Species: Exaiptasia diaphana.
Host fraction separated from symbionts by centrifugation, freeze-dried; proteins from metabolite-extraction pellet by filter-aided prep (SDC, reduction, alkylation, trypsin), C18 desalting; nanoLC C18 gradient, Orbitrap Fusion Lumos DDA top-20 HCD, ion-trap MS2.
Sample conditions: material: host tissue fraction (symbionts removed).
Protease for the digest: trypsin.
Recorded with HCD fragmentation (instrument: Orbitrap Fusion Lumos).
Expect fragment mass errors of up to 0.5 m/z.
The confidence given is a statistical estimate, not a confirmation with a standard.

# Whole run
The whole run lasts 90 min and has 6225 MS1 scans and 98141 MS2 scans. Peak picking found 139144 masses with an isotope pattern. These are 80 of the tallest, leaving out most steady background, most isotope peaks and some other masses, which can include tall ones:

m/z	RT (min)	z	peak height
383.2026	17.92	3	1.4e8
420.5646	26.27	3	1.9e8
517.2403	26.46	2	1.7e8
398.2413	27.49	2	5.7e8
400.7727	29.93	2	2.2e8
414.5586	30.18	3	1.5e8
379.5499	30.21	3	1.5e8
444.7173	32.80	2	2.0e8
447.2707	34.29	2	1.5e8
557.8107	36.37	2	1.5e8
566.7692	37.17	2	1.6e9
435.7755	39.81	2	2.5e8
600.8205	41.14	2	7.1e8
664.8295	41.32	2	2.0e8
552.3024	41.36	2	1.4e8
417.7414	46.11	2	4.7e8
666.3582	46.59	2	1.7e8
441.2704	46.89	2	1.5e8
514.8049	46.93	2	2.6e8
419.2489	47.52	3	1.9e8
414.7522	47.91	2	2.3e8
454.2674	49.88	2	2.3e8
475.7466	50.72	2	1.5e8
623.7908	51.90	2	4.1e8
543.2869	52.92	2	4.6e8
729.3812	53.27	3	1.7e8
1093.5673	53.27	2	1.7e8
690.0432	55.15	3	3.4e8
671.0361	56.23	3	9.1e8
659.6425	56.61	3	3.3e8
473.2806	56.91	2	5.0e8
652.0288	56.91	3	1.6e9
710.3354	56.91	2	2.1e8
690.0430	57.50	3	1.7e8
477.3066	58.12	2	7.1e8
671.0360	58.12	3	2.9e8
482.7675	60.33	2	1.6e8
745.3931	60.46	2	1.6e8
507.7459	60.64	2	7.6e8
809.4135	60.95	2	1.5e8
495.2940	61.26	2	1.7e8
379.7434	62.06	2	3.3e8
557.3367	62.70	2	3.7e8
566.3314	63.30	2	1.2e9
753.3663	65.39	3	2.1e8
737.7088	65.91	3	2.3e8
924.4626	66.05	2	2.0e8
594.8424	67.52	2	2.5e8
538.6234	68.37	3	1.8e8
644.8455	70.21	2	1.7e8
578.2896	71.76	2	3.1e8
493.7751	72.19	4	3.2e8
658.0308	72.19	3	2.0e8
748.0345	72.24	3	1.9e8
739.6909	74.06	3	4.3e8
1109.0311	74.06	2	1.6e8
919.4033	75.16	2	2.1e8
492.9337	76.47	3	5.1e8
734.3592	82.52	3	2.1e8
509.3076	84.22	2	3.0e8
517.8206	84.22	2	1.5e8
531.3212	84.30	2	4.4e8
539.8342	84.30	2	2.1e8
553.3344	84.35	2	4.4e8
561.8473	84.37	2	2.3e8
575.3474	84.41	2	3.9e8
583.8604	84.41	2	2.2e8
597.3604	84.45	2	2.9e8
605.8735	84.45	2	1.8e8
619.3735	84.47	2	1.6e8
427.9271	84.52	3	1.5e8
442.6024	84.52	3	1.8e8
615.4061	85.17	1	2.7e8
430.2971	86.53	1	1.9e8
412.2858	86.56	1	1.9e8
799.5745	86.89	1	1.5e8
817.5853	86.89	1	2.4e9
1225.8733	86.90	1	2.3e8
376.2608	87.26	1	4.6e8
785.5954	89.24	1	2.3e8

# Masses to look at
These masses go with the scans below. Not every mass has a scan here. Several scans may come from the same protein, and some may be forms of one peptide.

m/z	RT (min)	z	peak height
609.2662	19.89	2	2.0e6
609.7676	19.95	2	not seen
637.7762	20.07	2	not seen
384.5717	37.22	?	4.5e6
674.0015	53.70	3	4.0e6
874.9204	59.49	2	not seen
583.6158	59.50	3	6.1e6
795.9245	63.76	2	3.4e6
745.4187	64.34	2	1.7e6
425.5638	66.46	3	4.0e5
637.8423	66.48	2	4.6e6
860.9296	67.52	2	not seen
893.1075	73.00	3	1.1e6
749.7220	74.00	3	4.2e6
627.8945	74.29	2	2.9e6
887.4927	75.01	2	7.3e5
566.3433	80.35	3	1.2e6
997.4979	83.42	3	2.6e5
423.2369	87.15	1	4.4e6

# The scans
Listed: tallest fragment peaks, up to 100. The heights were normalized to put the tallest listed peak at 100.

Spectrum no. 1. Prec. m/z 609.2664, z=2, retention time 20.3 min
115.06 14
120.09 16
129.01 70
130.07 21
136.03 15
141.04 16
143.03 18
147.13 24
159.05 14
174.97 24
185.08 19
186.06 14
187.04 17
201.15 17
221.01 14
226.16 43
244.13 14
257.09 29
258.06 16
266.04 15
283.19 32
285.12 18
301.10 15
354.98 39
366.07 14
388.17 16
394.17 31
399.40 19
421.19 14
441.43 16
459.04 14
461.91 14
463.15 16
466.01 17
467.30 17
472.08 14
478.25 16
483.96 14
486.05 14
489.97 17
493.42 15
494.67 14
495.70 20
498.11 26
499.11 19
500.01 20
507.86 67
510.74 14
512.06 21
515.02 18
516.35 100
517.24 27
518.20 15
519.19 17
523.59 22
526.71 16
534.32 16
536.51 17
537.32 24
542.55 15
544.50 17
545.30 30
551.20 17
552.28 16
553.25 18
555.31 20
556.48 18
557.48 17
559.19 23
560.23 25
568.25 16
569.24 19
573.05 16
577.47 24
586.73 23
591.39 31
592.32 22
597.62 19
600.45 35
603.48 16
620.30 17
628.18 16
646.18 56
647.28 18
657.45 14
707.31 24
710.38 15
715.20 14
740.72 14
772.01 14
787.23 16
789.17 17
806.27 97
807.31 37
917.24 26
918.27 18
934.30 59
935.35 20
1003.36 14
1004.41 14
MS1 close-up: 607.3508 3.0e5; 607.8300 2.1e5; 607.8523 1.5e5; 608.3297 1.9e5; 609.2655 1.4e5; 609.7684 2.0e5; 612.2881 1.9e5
Likeliest peptide: EGPQC(cam)EENVR (prob. 0.99)
Protein: Tr-type G domain-containing protein (A0A913XE96)
Marked peaks: 159.05 (a2) | 174.97 (y1) | 187.04 (b2) | 257.09 (y2-NH3) | 266.04 (b3-H2O) | 388.17 (y3) | 394.17 (b4-H2O) | 516.35 (y8(2+)) | 600.45 (precursor-H2O(2+)) | 628.18 (y5-H2O) | 646.18 (y5) | 647.28 (y5 M+1) | 806.27 (y6) | 807.31 (y6 M+1) | 917.24 (y7-NH3) | 918.27 (y7-NH3 M+1) | 934.30 (y7) | 935.35 (y7 M+1)

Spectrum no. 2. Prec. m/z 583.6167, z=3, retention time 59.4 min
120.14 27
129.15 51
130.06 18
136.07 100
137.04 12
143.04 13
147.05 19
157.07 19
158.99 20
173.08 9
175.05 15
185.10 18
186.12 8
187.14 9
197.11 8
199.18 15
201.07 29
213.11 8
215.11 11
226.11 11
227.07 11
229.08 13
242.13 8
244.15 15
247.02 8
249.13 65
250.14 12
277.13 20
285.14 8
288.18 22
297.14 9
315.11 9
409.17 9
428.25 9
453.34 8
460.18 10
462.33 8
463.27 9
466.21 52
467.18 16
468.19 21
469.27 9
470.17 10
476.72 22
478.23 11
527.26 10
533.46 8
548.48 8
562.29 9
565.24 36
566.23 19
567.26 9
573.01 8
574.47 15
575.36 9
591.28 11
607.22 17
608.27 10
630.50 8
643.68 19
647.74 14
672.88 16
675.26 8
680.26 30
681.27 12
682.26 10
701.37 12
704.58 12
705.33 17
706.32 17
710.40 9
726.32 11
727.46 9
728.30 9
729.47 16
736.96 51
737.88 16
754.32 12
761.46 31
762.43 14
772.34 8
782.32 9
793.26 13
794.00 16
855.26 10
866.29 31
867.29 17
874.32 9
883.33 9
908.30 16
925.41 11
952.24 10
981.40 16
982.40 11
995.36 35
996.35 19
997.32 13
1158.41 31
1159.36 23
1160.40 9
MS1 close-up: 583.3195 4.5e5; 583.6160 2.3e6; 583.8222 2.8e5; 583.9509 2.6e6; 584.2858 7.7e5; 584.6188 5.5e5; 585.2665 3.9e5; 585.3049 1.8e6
Likeliest peptide: YLADKYEWDVGYAR (prob. 0.99)
Protein: Tr-type G domain-containing protein (A0A913XE96)
Marked peaks: 136.07 (Y immonium) | 157.07 (y1-H2O) | 158.99 (W immonium) | 175.05 (y1) | 229.08 (y2-NH3) | 249.13 (a2) | 277.13 (b2) | 409.17 (y3) | 462.33 (y11-NH3(3+)) | 466.21 (y4) | 467.18 (y4 M+1) | 565.24 (y5) | 591.28 (b5) | 643.68 (y10(2+)) | 680.26 (y6) | 681.27 (y6 M+1) | 701.37 (y11(2+)) | 726.32 (a6) | 736.96 (y12(2+)) | 754.32 (b6) | 793.26 (y13(2+)) | 866.29 (y7) | 867.29 (y7 M+1) | 883.33 (b7) | 995.36 (y8) | 996.35 (y8 M+1) | 1158.41 (y9) | 1159.36 (y9 M+1)

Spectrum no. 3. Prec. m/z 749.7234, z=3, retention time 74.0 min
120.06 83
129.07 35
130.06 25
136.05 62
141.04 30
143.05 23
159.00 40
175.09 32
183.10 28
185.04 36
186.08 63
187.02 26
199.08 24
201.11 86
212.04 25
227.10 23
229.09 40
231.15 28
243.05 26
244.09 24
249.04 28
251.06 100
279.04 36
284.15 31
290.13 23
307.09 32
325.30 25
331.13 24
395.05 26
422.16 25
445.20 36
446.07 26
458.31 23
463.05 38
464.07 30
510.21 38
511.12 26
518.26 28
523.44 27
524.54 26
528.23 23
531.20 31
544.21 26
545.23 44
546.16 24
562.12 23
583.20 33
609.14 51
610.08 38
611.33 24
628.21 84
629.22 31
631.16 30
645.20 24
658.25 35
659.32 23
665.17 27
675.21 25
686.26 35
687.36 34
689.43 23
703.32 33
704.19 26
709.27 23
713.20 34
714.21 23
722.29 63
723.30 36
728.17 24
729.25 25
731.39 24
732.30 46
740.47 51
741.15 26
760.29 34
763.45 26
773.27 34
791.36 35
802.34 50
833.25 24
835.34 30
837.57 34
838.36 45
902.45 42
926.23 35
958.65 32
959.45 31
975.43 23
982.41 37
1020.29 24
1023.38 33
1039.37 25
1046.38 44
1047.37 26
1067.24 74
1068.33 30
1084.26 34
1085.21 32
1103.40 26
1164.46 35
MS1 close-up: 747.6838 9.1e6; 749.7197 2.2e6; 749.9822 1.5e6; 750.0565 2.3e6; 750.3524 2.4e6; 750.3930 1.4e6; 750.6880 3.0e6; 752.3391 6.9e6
Likeliest peptide: (cam)-KIWAFGPEGTGPNLLVDM(ox)TK (prob. 0.55); else K(cam)IWAFGPEGTGPNLLVDM(ox)TK (prob. 0.15); else KIWAFGPE(cam)GTGPNLLVDM(ox)TK (prob. 0.10); else other (prob. 0.20)
Same sequence; the site is what is uncertain.
Protein: Tr-type G domain-containing protein (A0A913XE96), if the peptide is right
Marked peaks for the leading candidate: 120.06 (F immonium) | 129.07 (y1-H2O) | 159.00 (W immonium) | 186.08 (b1) | 231.15 (y2-NH3) | 243.05 (b3(2+)) | 395.05 (y3) | 510.21 (y4) | 528.23 (a4) | 609.14 (y5) | 631.16 (y12(2+)) | 703.32 (b5) | 722.29 (y6) | 723.30 (y6 M+1) | 760.29 (b6) | 763.45 (b14(2+)) | 773.27 (y15(2+)) | 835.34 (y7) | 975.43 (y18(2+)) | 1046.38 (y9) | 1047.37 (y9 M+1) | 1103.40 (y10)

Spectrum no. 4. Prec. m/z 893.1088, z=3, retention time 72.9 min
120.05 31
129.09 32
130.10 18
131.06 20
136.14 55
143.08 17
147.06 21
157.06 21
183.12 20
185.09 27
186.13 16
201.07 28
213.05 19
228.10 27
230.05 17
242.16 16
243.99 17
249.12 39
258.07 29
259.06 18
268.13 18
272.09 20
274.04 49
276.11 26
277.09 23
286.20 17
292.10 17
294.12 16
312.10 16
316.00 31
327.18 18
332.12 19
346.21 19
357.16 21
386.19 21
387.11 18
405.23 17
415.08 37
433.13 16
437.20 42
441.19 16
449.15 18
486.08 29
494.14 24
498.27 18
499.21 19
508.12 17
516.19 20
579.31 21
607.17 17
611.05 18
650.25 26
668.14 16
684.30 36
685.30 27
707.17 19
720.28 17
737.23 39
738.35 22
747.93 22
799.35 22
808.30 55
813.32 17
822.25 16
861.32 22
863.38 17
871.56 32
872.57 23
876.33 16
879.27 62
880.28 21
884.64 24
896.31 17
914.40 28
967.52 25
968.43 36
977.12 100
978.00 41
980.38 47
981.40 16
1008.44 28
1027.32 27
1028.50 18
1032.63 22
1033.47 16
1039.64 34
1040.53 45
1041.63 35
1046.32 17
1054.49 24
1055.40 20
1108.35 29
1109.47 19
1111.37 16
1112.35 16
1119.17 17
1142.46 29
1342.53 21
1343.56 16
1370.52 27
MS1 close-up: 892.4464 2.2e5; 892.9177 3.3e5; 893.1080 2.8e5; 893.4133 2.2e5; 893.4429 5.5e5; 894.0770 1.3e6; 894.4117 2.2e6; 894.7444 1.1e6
Likeliest peptide: LYM(ox)TAEPLTEGIAEDIDDGKINPR (prob. 0.99)
Protein: Tr-type G domain-containing protein (A0A913XE96)
Marked peaks: 136.14 (Y immonium) | 157.06 (y1-H2O) | 249.12 (a2) | 272.09 (y2) | 386.19 (y3) | 486.08 (y13(3+)) | 499.21 (y4) | 684.30 (y6) | 707.17 (b6-H2O) | 799.35 (y7) | 822.25 (b7) | 871.56 (y16(2+)) | 914.40 (y8) | 977.12 (y18(2+)) | 1027.32 (y9) | 1028.50 (y9 M+1) | 1142.46 (y10) | 1342.53 (y12) | 1343.56 (y12 M+1)

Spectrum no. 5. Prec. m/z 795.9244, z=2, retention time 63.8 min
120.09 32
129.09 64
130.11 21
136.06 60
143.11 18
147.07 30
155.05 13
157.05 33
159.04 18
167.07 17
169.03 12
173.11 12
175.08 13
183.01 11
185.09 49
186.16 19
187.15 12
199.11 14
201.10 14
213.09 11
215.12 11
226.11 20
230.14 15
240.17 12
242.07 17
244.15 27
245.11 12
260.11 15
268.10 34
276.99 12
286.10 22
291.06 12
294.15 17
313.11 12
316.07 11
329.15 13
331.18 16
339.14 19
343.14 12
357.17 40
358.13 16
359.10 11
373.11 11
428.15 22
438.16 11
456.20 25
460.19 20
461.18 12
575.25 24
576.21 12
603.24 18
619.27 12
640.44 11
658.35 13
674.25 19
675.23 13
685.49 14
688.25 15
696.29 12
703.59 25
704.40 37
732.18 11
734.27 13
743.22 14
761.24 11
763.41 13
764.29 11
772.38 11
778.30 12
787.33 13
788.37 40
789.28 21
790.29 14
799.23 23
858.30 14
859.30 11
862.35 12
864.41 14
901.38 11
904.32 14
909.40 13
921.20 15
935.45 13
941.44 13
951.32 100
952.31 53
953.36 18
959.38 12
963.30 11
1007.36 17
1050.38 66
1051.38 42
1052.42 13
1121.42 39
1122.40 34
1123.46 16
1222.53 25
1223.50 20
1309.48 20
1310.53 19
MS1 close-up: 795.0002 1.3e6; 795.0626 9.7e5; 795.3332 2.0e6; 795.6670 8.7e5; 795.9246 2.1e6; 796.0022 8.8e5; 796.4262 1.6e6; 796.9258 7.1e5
Likeliest peptide: LAPSTAVYNVDEALK (prob. 0.99)
Protein: Carbamoyl phosphate synthase arginine-specific large chain (A0A913XRM2)
Marked peaks: 129.09 (y1-H2O) | 136.06 (Y immonium) | 147.07 (y1) | 157.05 (a2) | 167.07 (b2-H2O) | 185.09 (b2) | 242.07 (y2-H2O) | 260.11 (y2) | 313.11 (y3-H2O) | 331.18 (y3) | 460.19 (y4) | 575.25 (y5) | 576.21 (y5 M+1) | 674.25 (y6) | 788.37 (y7) | 789.28 (y7 M+1) | 951.32 (y8) | 952.31 (y8 M+1) | 1050.38 (y9) | 1051.38 (y9 M+1) | 1121.42 (y10) | 1122.40 (y10 M+1) | 1222.53 (y11) | 1223.50 (y11 M+1) | 1309.48 (y12) | 1310.53 (y12 M+1)

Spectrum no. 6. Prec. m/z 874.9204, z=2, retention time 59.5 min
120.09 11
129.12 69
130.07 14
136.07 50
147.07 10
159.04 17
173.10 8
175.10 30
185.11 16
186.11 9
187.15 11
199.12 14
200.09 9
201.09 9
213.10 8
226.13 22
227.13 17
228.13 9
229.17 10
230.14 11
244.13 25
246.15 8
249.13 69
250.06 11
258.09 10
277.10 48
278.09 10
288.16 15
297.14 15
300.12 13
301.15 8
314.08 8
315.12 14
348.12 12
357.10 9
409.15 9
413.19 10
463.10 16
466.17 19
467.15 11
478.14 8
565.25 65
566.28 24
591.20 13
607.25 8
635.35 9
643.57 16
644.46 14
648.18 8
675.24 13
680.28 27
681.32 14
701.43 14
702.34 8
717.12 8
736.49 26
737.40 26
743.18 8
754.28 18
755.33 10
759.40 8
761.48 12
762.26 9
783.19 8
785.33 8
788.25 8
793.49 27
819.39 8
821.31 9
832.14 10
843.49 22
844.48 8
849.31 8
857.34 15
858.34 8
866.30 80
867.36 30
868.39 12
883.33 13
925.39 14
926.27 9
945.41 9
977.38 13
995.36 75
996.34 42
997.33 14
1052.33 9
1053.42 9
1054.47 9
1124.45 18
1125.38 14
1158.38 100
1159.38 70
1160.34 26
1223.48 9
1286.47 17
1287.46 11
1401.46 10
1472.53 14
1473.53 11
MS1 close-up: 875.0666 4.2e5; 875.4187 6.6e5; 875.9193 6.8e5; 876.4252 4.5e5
The same neutral mass as scan 2, at another charge and at about the same time. Recurring here: scan 2's y3, y4, y5, y6, y8, y9, y11(2+) and y13(2+).
Likeliest peptide: YLADKYEWDVGYAR (prob. 0.99)
Protein: Tr-type G domain-containing protein (A0A913XE96)
Marked peaks: 159.04 (W immonium) | 175.10 (y1) | 246.15 (y2) | 249.13 (a2) | 277.10 (b2) | 348.12 (b3) | 409.15 (y3) | 463.10 (b4) | 466.17 (y4) | 565.25 (y5) | 566.28 (y5 M+1) | 591.20 (b5) | 680.28 (y6) | 681.32 (y6 M+1) | 701.43 (y11(2+)) | 743.18 (b12-H2O(2+)) | 754.28 (b6) | 755.33 (b6 M+1) | 793.49 (y13(2+)) | 849.31 (y7-NH3) | 883.33 (b7) | 977.38 (y8-H2O) | 995.36 (y8) | 996.34 (y8 M+1) | 1158.38 (y9) | 1159.38 (y9 M+1) | 1286.47 (y10) | 1287.46 (y10 M+1) | 1401.46 (y11) | 1472.53 (y12) | 1473.53 (y12 M+1)

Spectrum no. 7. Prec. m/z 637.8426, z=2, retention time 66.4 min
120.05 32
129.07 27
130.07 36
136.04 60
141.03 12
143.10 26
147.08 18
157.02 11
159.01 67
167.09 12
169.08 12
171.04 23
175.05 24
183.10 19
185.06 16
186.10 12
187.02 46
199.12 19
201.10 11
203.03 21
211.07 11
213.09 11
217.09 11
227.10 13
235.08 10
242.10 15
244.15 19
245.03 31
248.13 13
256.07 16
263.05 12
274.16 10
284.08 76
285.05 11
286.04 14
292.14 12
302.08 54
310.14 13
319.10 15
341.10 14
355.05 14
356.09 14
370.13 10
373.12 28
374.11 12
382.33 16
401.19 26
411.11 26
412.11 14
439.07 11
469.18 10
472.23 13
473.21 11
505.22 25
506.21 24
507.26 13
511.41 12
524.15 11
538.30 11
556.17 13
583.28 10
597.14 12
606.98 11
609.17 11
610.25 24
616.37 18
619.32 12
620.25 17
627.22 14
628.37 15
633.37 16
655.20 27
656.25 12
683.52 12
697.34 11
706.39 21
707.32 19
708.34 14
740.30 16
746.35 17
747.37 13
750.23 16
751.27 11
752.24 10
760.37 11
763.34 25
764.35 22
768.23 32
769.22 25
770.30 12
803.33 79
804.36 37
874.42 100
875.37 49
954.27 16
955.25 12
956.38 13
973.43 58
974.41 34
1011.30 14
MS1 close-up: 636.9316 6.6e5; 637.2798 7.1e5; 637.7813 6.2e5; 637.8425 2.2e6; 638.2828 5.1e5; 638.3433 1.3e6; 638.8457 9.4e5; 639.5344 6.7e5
Likeliest peptide: DSVVAGLQWATK (prob. 0.99)
Protein: Tr-type G domain-containing protein (A0A913XE96)
Marked peaks: 129.07 (y1-H2O) | 130.07 (y1-NH3) | 147.08 (y1) | 159.01 (W immonium) | 175.05 (a2) | 185.06 (b2-H2O) | 203.03 (b2) | 248.13 (y2) | 274.16 (a3) | 284.08 (b3-H2O) | 302.08 (b3) | 319.10 (y3) | 373.12 (a4) | 401.19 (b4) | 472.23 (b5) | 505.22 (y4) | 633.37 (y5) | 746.35 (y6) | 803.33 (y7) | 804.36 (y7 M+1) | 874.42 (y8) | 875.37 (y8 M+1) | 956.38 (b9) | 973.43 (y9) | 974.41 (y9 M+1)

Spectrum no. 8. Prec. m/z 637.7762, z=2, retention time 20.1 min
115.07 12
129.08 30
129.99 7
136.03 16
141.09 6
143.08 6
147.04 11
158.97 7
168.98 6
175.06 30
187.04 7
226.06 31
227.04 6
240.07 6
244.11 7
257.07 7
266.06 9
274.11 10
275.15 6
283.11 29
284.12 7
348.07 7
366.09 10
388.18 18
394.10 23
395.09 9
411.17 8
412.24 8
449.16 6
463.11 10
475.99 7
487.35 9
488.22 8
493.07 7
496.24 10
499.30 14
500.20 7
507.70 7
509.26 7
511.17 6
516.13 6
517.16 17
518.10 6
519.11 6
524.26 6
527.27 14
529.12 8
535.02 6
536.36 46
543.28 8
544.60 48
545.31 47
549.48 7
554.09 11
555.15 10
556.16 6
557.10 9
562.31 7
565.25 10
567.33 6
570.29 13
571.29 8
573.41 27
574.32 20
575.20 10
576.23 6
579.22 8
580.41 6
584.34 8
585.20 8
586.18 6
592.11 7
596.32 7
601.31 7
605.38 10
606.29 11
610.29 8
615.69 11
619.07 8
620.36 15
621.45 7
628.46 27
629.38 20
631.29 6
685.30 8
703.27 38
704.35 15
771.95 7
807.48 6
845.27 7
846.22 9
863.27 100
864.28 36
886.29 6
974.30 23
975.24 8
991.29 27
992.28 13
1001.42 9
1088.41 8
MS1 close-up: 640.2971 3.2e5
Likeliest peptide: EGPQC(cam)E(cam)ENVR (prob. 0.50); else EGPQC(cam)EE(cam)NVR (prob. 0.25); else other (prob. 0.25)
Same sequence; the site is what is uncertain.
Protein: Tr-type G domain-containing protein (A0A913XE96), if the peptide is right
Marked peaks for the leading candidate: 158.97 (a2) | 168.98 (b2-H2O) | 175.06 (y1) | 187.04 (b2) | 257.07 (y2-NH3) | 266.06 (b3-H2O) | 274.11 (y2) | 388.18 (y3) | 394.10 (b4-H2O) | 496.24 (y7(2+)) | 517.16 (y4) | 518.10 (y4 M+1) | 544.60 (y8(2+)) | 554.09 (b5-H2O) | 573.41 (y9(2+)) | 685.30 (y5-H2O) | 703.27 (y5) | 704.35 (y5 M+1) | 845.27 (y6-H2O) | 863.27 (y6) | 864.28 (y6 M+1) | 974.30 (y7-NH3) | 975.24 (y7-NH3 M+1) | 991.29 (y7) | 992.28 (y7 M+1) | 1001.42 (b8) | 1088.41 (y8)

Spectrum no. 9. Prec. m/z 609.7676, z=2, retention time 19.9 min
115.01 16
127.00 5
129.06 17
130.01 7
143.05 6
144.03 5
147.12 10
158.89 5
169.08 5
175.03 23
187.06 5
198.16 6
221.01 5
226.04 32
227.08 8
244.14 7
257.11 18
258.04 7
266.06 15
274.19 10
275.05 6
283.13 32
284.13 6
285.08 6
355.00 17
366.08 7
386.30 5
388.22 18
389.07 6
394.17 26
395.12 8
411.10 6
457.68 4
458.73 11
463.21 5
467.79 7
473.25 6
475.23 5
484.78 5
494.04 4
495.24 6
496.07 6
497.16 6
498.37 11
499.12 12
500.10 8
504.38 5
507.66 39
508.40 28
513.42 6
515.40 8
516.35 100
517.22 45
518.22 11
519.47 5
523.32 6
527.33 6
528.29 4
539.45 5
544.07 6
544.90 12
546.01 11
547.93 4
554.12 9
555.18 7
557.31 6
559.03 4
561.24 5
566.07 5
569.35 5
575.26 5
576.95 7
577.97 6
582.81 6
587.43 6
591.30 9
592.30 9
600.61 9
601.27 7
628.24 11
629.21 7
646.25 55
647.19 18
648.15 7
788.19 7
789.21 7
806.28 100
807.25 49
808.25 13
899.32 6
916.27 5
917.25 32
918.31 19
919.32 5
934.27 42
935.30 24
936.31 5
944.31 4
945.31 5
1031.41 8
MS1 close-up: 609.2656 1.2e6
Likeliest peptide: EGPQC(cam)EENVR via the M+1 peak (prob. 0.99)
Protein: Tr-type G domain-containing protein (A0A913XE96)
Marked peaks: 169.08 (b2-H2O) | 175.03 (y1) | 187.06 (b2) | 257.11 (y2-NH3) | 266.06 (b3-H2O) | 274.19 (y2) | 388.22 (y3) | 389.07 (y3 M+1) | 394.17 (b4-H2O) | 458.73 (y7-H2O(2+)) | 499.12 (y4-H2O) | 516.35 (y8(2+)) | 517.22 (y4) | 518.22 (y4 M+1) | 544.90 (y9(2+)) | 554.12 (b5-H2O) | 628.24 (y5-H2O) | 646.25 (y5) | 647.19 (y5 M+1) | 788.19 (y6-H2O) | 806.28 (y6) | 807.25 (y6 M+1) | 934.27 (y7) | 935.30 (y7 M+1) | 944.31 (b8) | 1031.41 (y8)

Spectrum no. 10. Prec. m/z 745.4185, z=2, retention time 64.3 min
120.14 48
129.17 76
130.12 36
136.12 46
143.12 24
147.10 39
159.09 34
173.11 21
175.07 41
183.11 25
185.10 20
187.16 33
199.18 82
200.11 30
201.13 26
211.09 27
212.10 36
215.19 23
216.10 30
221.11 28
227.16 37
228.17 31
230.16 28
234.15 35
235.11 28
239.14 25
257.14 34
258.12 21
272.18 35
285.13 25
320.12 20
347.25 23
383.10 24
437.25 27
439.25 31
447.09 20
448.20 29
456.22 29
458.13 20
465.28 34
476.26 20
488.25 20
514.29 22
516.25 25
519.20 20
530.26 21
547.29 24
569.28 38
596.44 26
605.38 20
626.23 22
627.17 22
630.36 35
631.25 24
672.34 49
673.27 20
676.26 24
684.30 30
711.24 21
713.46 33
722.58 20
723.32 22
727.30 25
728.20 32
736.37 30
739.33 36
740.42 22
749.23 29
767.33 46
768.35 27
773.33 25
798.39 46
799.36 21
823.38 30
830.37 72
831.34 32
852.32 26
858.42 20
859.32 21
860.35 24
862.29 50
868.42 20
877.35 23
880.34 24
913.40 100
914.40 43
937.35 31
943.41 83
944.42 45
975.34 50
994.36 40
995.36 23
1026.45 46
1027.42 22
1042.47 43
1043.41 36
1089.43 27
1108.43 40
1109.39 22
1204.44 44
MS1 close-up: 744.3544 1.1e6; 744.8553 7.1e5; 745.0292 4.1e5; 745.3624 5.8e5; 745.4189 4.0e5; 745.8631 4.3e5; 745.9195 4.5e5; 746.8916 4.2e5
Likeliest peptide: YGVQVLGTPVESIK (prob. 0.98)
Protein: Carbamoyl phosphate synthase arginine-specific large chain (A0A913XRM2)
Marked peaks: 147.10 (y1) | 221.11 (b2) | 320.12 (b3) | 347.25 (y3) | 448.20 (b4) | 476.26 (y4) | 519.20 (a5) | 530.26 (b5-NH3) | 547.29 (b5) | 672.34 (y6) | 673.27 (y6 M+1) | 736.37 (precursor-H2O(2+)) | 773.33 (y7) | 830.37 (y8) | 831.34 (y8 M+1) | 943.41 (y9) | 944.42 (y9 M+1) | 1042.47 (y10) | 1043.41 (y10 M+1)

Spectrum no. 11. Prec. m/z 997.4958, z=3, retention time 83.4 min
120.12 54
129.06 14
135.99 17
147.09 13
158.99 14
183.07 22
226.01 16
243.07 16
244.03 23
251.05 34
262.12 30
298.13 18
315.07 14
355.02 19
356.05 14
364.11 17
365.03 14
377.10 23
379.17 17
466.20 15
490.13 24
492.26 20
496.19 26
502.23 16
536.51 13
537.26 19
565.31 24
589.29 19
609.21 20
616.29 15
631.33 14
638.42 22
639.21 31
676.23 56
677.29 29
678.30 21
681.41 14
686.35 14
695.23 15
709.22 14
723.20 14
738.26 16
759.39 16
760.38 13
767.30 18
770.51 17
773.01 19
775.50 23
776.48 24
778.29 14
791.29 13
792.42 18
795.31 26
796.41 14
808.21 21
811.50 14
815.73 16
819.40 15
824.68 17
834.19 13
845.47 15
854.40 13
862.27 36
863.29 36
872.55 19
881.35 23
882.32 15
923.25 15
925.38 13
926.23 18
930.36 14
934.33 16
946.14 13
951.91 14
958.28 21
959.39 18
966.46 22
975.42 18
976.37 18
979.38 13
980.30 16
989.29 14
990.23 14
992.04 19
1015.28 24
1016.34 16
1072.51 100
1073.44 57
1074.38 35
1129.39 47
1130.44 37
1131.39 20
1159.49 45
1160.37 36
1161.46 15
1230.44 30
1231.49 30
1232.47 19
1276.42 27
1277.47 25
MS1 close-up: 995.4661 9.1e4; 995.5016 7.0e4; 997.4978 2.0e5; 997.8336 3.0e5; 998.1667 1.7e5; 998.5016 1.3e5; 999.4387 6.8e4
Likeliest peptide: LHLQSTDYGNFLQNEASPLSVSVIDDK (prob. 0.99)
Protein: V-type proton ATPase subunit (A0A913WS58)
Marked peaks: 120.12 (F immonium) | 135.99 (Y immonium) | 147.09 (y1) | 244.03 (y2-H2O) | 251.05 (b2) | 262.12 (y2) | 364.11 (b3) | 377.10 (y3) | 490.13 (y4) | 492.26 (b4) | 565.31 (b10(2+)) | 589.29 (y5) | 639.21 (b11(2+)) | 676.23 (y6) | 677.29 (y6 M+1) | 695.23 (b12(2+)) | 759.39 (b13(2+)) | 767.30 (a7) | 778.29 (b7-NH3) | 795.31 (b7) | 796.41 (b7 M+1) | 862.27 (y8) | 881.35 (b15(2+)) | 930.36 (a8) | 958.28 (b8) | 975.42 (y9) | 1015.28 (b9) | 1016.34 (b9 M+1) | 1072.51 (y10) | 1073.44 (y10 M+1) | 1129.39 (b10) | 1130.44 (b10 M+1) | 1159.49 (y11) | 1160.37 (y11 M+1) | 1230.44 (y12) | 1276.42 (b11) | 1277.47 (b11 M+1)

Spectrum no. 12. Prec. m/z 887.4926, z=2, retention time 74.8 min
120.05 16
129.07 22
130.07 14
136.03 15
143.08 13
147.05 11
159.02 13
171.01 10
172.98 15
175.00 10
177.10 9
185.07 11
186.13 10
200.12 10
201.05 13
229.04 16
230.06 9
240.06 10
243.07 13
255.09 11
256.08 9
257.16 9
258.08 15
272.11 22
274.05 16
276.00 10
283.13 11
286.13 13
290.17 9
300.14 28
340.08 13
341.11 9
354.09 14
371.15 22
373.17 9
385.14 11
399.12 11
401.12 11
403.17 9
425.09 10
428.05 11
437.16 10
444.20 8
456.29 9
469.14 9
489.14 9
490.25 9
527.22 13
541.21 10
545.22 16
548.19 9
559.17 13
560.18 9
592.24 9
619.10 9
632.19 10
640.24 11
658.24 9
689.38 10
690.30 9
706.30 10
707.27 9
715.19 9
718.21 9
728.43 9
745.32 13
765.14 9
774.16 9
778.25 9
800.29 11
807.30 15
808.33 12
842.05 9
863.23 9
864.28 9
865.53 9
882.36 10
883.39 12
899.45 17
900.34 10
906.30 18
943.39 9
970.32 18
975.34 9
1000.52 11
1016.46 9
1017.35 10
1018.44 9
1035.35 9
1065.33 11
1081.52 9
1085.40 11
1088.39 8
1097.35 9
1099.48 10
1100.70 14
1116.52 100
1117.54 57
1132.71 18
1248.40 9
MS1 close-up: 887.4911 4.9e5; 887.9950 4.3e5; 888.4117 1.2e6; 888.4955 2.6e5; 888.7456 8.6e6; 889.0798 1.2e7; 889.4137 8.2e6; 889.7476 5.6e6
Likeliest peptide: TAIDTGVPLVTNFQVAK (prob. 0.99)
Protein: Carbamoyl phosphate synthase arginine-specific large chain (A0A913XRM2)
Marked peaks: 120.05 (F immonium) | 147.05 (y1) | 172.98 (b2) | 201.05 (y2-NH3) | 258.08 (a3) | 286.13 (b3) | 401.12 (b4) | 541.21 (b6-H2O) | 559.17 (b6) | 592.24 (y5) | 640.24 (b7-H2O) | 658.24 (b7) | 706.30 (y6) | 807.30 (y7) | 906.30 (y8) | 1099.48 (y10-NH3) | 1116.52 (y10) | 1117.54 (y10 M+1)

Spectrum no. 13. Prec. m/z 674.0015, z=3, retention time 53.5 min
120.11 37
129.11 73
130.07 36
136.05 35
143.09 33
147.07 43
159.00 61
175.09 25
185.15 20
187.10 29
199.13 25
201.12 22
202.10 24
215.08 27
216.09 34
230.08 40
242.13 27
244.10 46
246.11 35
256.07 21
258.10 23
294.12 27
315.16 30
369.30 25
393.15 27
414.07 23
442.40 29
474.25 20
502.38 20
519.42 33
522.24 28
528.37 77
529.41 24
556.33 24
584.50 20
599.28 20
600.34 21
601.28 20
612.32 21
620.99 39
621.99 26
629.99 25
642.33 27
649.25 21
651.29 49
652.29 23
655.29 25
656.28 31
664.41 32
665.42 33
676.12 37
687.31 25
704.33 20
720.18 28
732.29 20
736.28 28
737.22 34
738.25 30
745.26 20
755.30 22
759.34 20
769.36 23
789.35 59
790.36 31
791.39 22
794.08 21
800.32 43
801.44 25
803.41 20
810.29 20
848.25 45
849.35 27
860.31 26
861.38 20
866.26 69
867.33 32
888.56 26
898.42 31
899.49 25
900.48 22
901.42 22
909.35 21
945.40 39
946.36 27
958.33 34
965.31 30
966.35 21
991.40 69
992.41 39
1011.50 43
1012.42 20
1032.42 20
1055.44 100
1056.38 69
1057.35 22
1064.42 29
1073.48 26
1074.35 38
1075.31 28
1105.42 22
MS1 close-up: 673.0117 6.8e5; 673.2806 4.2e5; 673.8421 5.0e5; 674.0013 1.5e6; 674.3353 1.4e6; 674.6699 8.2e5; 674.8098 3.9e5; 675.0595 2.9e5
Likeliest peptide: GHVVEESQVPGTPM(ox)FYVK (prob. 0.99)
Protein: Tr-type G domain-containing protein (A0A913XE96)
Marked peaks: 120.11 (F immonium) | 136.05 (Y immonium) | 147.07 (y1) | 246.11 (y2) | 294.12 (b3) | 393.15 (b4) | 522.24 (b5) | 528.37 (y9(2+)) | 556.33 (y4) | 651.29 (b6) | 652.29 (b6 M+1) | 800.32 (y6) | 801.44 (y6 M+1) | 866.26 (b8) | 867.33 (b8 M+1) | 901.42 (y7) | 958.33 (y8) | 965.31 (b9) | 966.35 (b9 M+1) | 1055.44 (y9) | 1056.38 (y9 M+1)

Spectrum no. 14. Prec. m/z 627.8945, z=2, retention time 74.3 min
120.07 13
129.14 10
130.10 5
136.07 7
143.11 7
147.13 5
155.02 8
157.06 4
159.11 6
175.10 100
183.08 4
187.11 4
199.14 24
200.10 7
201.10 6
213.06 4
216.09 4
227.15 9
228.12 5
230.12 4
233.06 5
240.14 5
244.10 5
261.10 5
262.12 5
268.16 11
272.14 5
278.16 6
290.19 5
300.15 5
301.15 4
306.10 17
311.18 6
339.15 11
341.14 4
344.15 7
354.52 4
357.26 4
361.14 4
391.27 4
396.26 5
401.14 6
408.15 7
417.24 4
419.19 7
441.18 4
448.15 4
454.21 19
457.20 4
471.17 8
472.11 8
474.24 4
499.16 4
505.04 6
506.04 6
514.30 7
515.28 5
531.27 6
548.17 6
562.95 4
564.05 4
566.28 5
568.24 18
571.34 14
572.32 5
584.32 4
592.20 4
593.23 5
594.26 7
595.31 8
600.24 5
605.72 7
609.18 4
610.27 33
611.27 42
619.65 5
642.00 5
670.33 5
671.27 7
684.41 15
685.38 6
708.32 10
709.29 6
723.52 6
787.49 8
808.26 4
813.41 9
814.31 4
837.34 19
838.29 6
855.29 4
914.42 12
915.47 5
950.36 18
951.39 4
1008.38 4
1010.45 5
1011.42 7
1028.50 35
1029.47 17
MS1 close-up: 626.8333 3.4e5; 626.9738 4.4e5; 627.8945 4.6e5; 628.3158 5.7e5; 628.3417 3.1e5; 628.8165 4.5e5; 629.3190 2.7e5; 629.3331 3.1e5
Likeliest peptide: IINTEIGILLR (prob. 0.99)
Protein: Calcium/calmodulin-dependent protein kinase type IV (A0A913Y0W5)
Marked peaks: 175.10 (y1) | 199.14 (a2) | 227.15 (b2) | 341.14 (b3) | 401.14 (y3) | 514.30 (y4) | 571.34 (y5 or b5) | 684.41 (y6 or b6) | 813.41 (y7) | 814.31 (y7 M+1) | 837.34 (b8-NH3) | 838.29 (b8-NH3 M+1) | 914.42 (y8) | 915.47 (y8 M+1) | 950.36 (b9-NH3) | 951.39 (b9-NH3 M+1) | 1028.50 (y9) | 1029.47 (y9 M+1)

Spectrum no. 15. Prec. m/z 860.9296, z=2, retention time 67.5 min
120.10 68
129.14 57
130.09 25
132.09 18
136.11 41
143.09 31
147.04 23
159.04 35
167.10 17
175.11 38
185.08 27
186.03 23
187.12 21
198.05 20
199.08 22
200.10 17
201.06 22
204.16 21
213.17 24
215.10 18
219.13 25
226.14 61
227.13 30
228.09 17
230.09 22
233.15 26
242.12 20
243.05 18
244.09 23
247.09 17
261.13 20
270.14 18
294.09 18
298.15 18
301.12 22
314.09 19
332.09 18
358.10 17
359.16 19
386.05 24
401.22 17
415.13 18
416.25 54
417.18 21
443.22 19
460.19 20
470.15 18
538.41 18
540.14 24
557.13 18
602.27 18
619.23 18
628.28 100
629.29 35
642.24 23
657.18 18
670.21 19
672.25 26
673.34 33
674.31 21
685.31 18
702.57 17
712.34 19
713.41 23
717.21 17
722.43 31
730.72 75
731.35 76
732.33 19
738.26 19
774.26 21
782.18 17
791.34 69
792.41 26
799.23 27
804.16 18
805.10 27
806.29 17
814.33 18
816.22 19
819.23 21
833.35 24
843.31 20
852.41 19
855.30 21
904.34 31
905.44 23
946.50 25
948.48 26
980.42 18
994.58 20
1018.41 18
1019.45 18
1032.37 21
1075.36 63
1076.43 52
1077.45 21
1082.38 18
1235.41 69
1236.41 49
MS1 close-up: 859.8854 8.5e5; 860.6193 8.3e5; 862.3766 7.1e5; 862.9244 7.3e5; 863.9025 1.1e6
Likeliest peptide: LFPQC(cam)GNLYPDGLAR (prob. 0.99)
Protein: V-type proton ATPase subunit (A0A913WS58)
Marked peaks: 120.10 (F immonium) | 136.11 (Y immonium) | 175.11 (y1) | 233.15 (a2) | 261.13 (b2) | 358.10 (b3) | 359.16 (y3) | 416.25 (y4) | 417.18 (y4 M+1) | 538.41 (y10(2+)) | 628.28 (y6) | 629.29 (y6 M+1) | 685.31 (b6-H2O) | 730.72 (y13(2+)) | 791.34 (y7) | 792.41 (y7 M+1) | 799.23 (b7-H2O) | 904.34 (y8) | 1018.41 (y9) | 1075.36 (y10) | 1076.43 (y10 M+1) | 1235.41 (y11) | 1236.41 (y11 M+1)

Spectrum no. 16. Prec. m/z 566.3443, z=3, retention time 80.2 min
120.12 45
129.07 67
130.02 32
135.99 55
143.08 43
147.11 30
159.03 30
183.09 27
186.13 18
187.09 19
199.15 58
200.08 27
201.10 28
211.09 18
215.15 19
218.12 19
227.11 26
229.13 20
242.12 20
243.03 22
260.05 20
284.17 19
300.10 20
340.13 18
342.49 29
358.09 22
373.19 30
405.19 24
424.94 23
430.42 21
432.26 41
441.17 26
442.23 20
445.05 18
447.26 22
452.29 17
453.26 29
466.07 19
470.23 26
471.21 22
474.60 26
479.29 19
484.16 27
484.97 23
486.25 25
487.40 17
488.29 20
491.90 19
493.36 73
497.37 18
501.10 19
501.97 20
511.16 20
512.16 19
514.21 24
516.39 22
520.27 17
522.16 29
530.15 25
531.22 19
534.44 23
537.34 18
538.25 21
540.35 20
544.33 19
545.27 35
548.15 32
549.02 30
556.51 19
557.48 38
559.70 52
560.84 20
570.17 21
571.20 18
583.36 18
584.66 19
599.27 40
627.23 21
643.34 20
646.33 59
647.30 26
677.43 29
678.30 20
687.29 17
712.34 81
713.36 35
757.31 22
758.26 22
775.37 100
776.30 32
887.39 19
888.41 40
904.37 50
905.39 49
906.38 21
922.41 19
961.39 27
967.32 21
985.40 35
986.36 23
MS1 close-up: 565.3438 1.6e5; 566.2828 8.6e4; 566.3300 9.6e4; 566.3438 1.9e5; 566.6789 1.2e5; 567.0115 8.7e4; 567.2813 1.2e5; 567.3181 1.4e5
Likeliest peptide: LKIDELPLETLTLAK (prob. 0.99)
Protein: Carbamoyl phosphate synthase arginine-specific large chain (A0A913XRM2)
Marked peaks: 129.07 (y1-H2O) | 147.11 (y1) | 218.12 (y2) | 242.12 (b2) | 300.10 (b5(2+)) | 405.19 (b7(2+)) | 432.26 (y4) | 470.23 (b4) | 493.36 (y9(2+)) | 545.27 (y5) | 599.27 (b5) | 646.33 (y6) | 647.30 (y6 M+1) | 712.34 (b6) | 713.36 (b6 M+1) | 775.37 (y7) | 776.30 (y7 M+1) | 888.41 (y8) | 922.41 (b8) | 985.40 (y9) | 986.36 (y9 M+1)

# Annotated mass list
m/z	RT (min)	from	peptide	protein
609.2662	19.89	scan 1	EGPQC(cam)EENVR	Tr-type G domain-containing protein (A0A913XE96)
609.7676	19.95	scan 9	EGPQC(cam)EENVR via the M+1 peak	Tr-type G domain-containing protein (A0A913XE96)
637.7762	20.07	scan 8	EGPQC(cam)E(cam)ENVR (only a guess)	Tr-type G domain-containing protein (A0A913XE96), if the peptide is right
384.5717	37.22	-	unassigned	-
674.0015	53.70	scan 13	GHVVEESQVPGTPM(ox)FYVK	Tr-type G domain-containing protein (A0A913XE96)
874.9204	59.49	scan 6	YLADKYEWDVGYAR	Tr-type G domain-containing protein (A0A913XE96)
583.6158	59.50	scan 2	YLADKYEWDVGYAR	Tr-type G domain-containing protein (A0A913XE96)
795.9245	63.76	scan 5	LAPSTAVYNVDEALK	Carbamoyl phosphate synthase arginine-specific large chain (A0A913XRM2)
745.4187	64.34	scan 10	YGVQVLGTPVESIK	Carbamoyl phosphate synthase arginine-specific large chain (A0A913XRM2)
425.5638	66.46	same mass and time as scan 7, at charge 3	DSVVAGLQWATK	Tr-type G domain-containing protein (A0A913XE96)
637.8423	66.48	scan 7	DSVVAGLQWATK	Tr-type G domain-containing protein (A0A913XE96)
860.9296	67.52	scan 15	LFPQC(cam)GNLYPDGLAR	V-type proton ATPase subunit (A0A913WS58)
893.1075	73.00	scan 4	LYM(ox)TAEPLTEGIAEDIDDGKINPR	Tr-type G domain-containing protein (A0A913XE96)
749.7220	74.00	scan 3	(cam)-KIWAFGPEGTGPNLLVDM(ox)TK (uncertain)	Tr-type G domain-containing protein (A0A913XE96), if the peptide is right
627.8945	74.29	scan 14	IINTEIGILLR	Calcium/calmodulin-dependent protein kinase type IV (A0A913Y0W5)
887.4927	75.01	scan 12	TAIDTGVPLVTNFQVAK	Carbamoyl phosphate synthase arginine-specific large chain (A0A913XRM2)
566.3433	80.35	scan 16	LKIDELPLETLTLAK	Carbamoyl phosphate synthase arginine-specific large chain (A0A913XRM2)
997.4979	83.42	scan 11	LHLQSTDYGNFLQNEASPLSVSVIDDK	V-type proton ATPase subunit (A0A913WS58)
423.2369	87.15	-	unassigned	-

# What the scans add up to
- Scans 1, 2, 4, 6, 7, 9 and 13: 5 peptides of Tr-type G domain-containing protein (A0A913XE96). These scans cover residues 585-608, 617-630, 660-681 and 751-768 of its 835 residues. Scans 3 and 8 may belong here too.
- Scans 5, 10, 12 and 16: 4 peptides of Carbamoyl phosphate synthase arginine-specific large chain (A0A913XRM2). These scans cover residues 534-547, 566-580, 900-914 and 1459-1475 of its 1501 residues.
- Scans 11 and 15: 2 peptides of V-type proton ATPase subunit (A0A913WS58). These scans cover residues 52-78 and 245-259 of its 356 residues.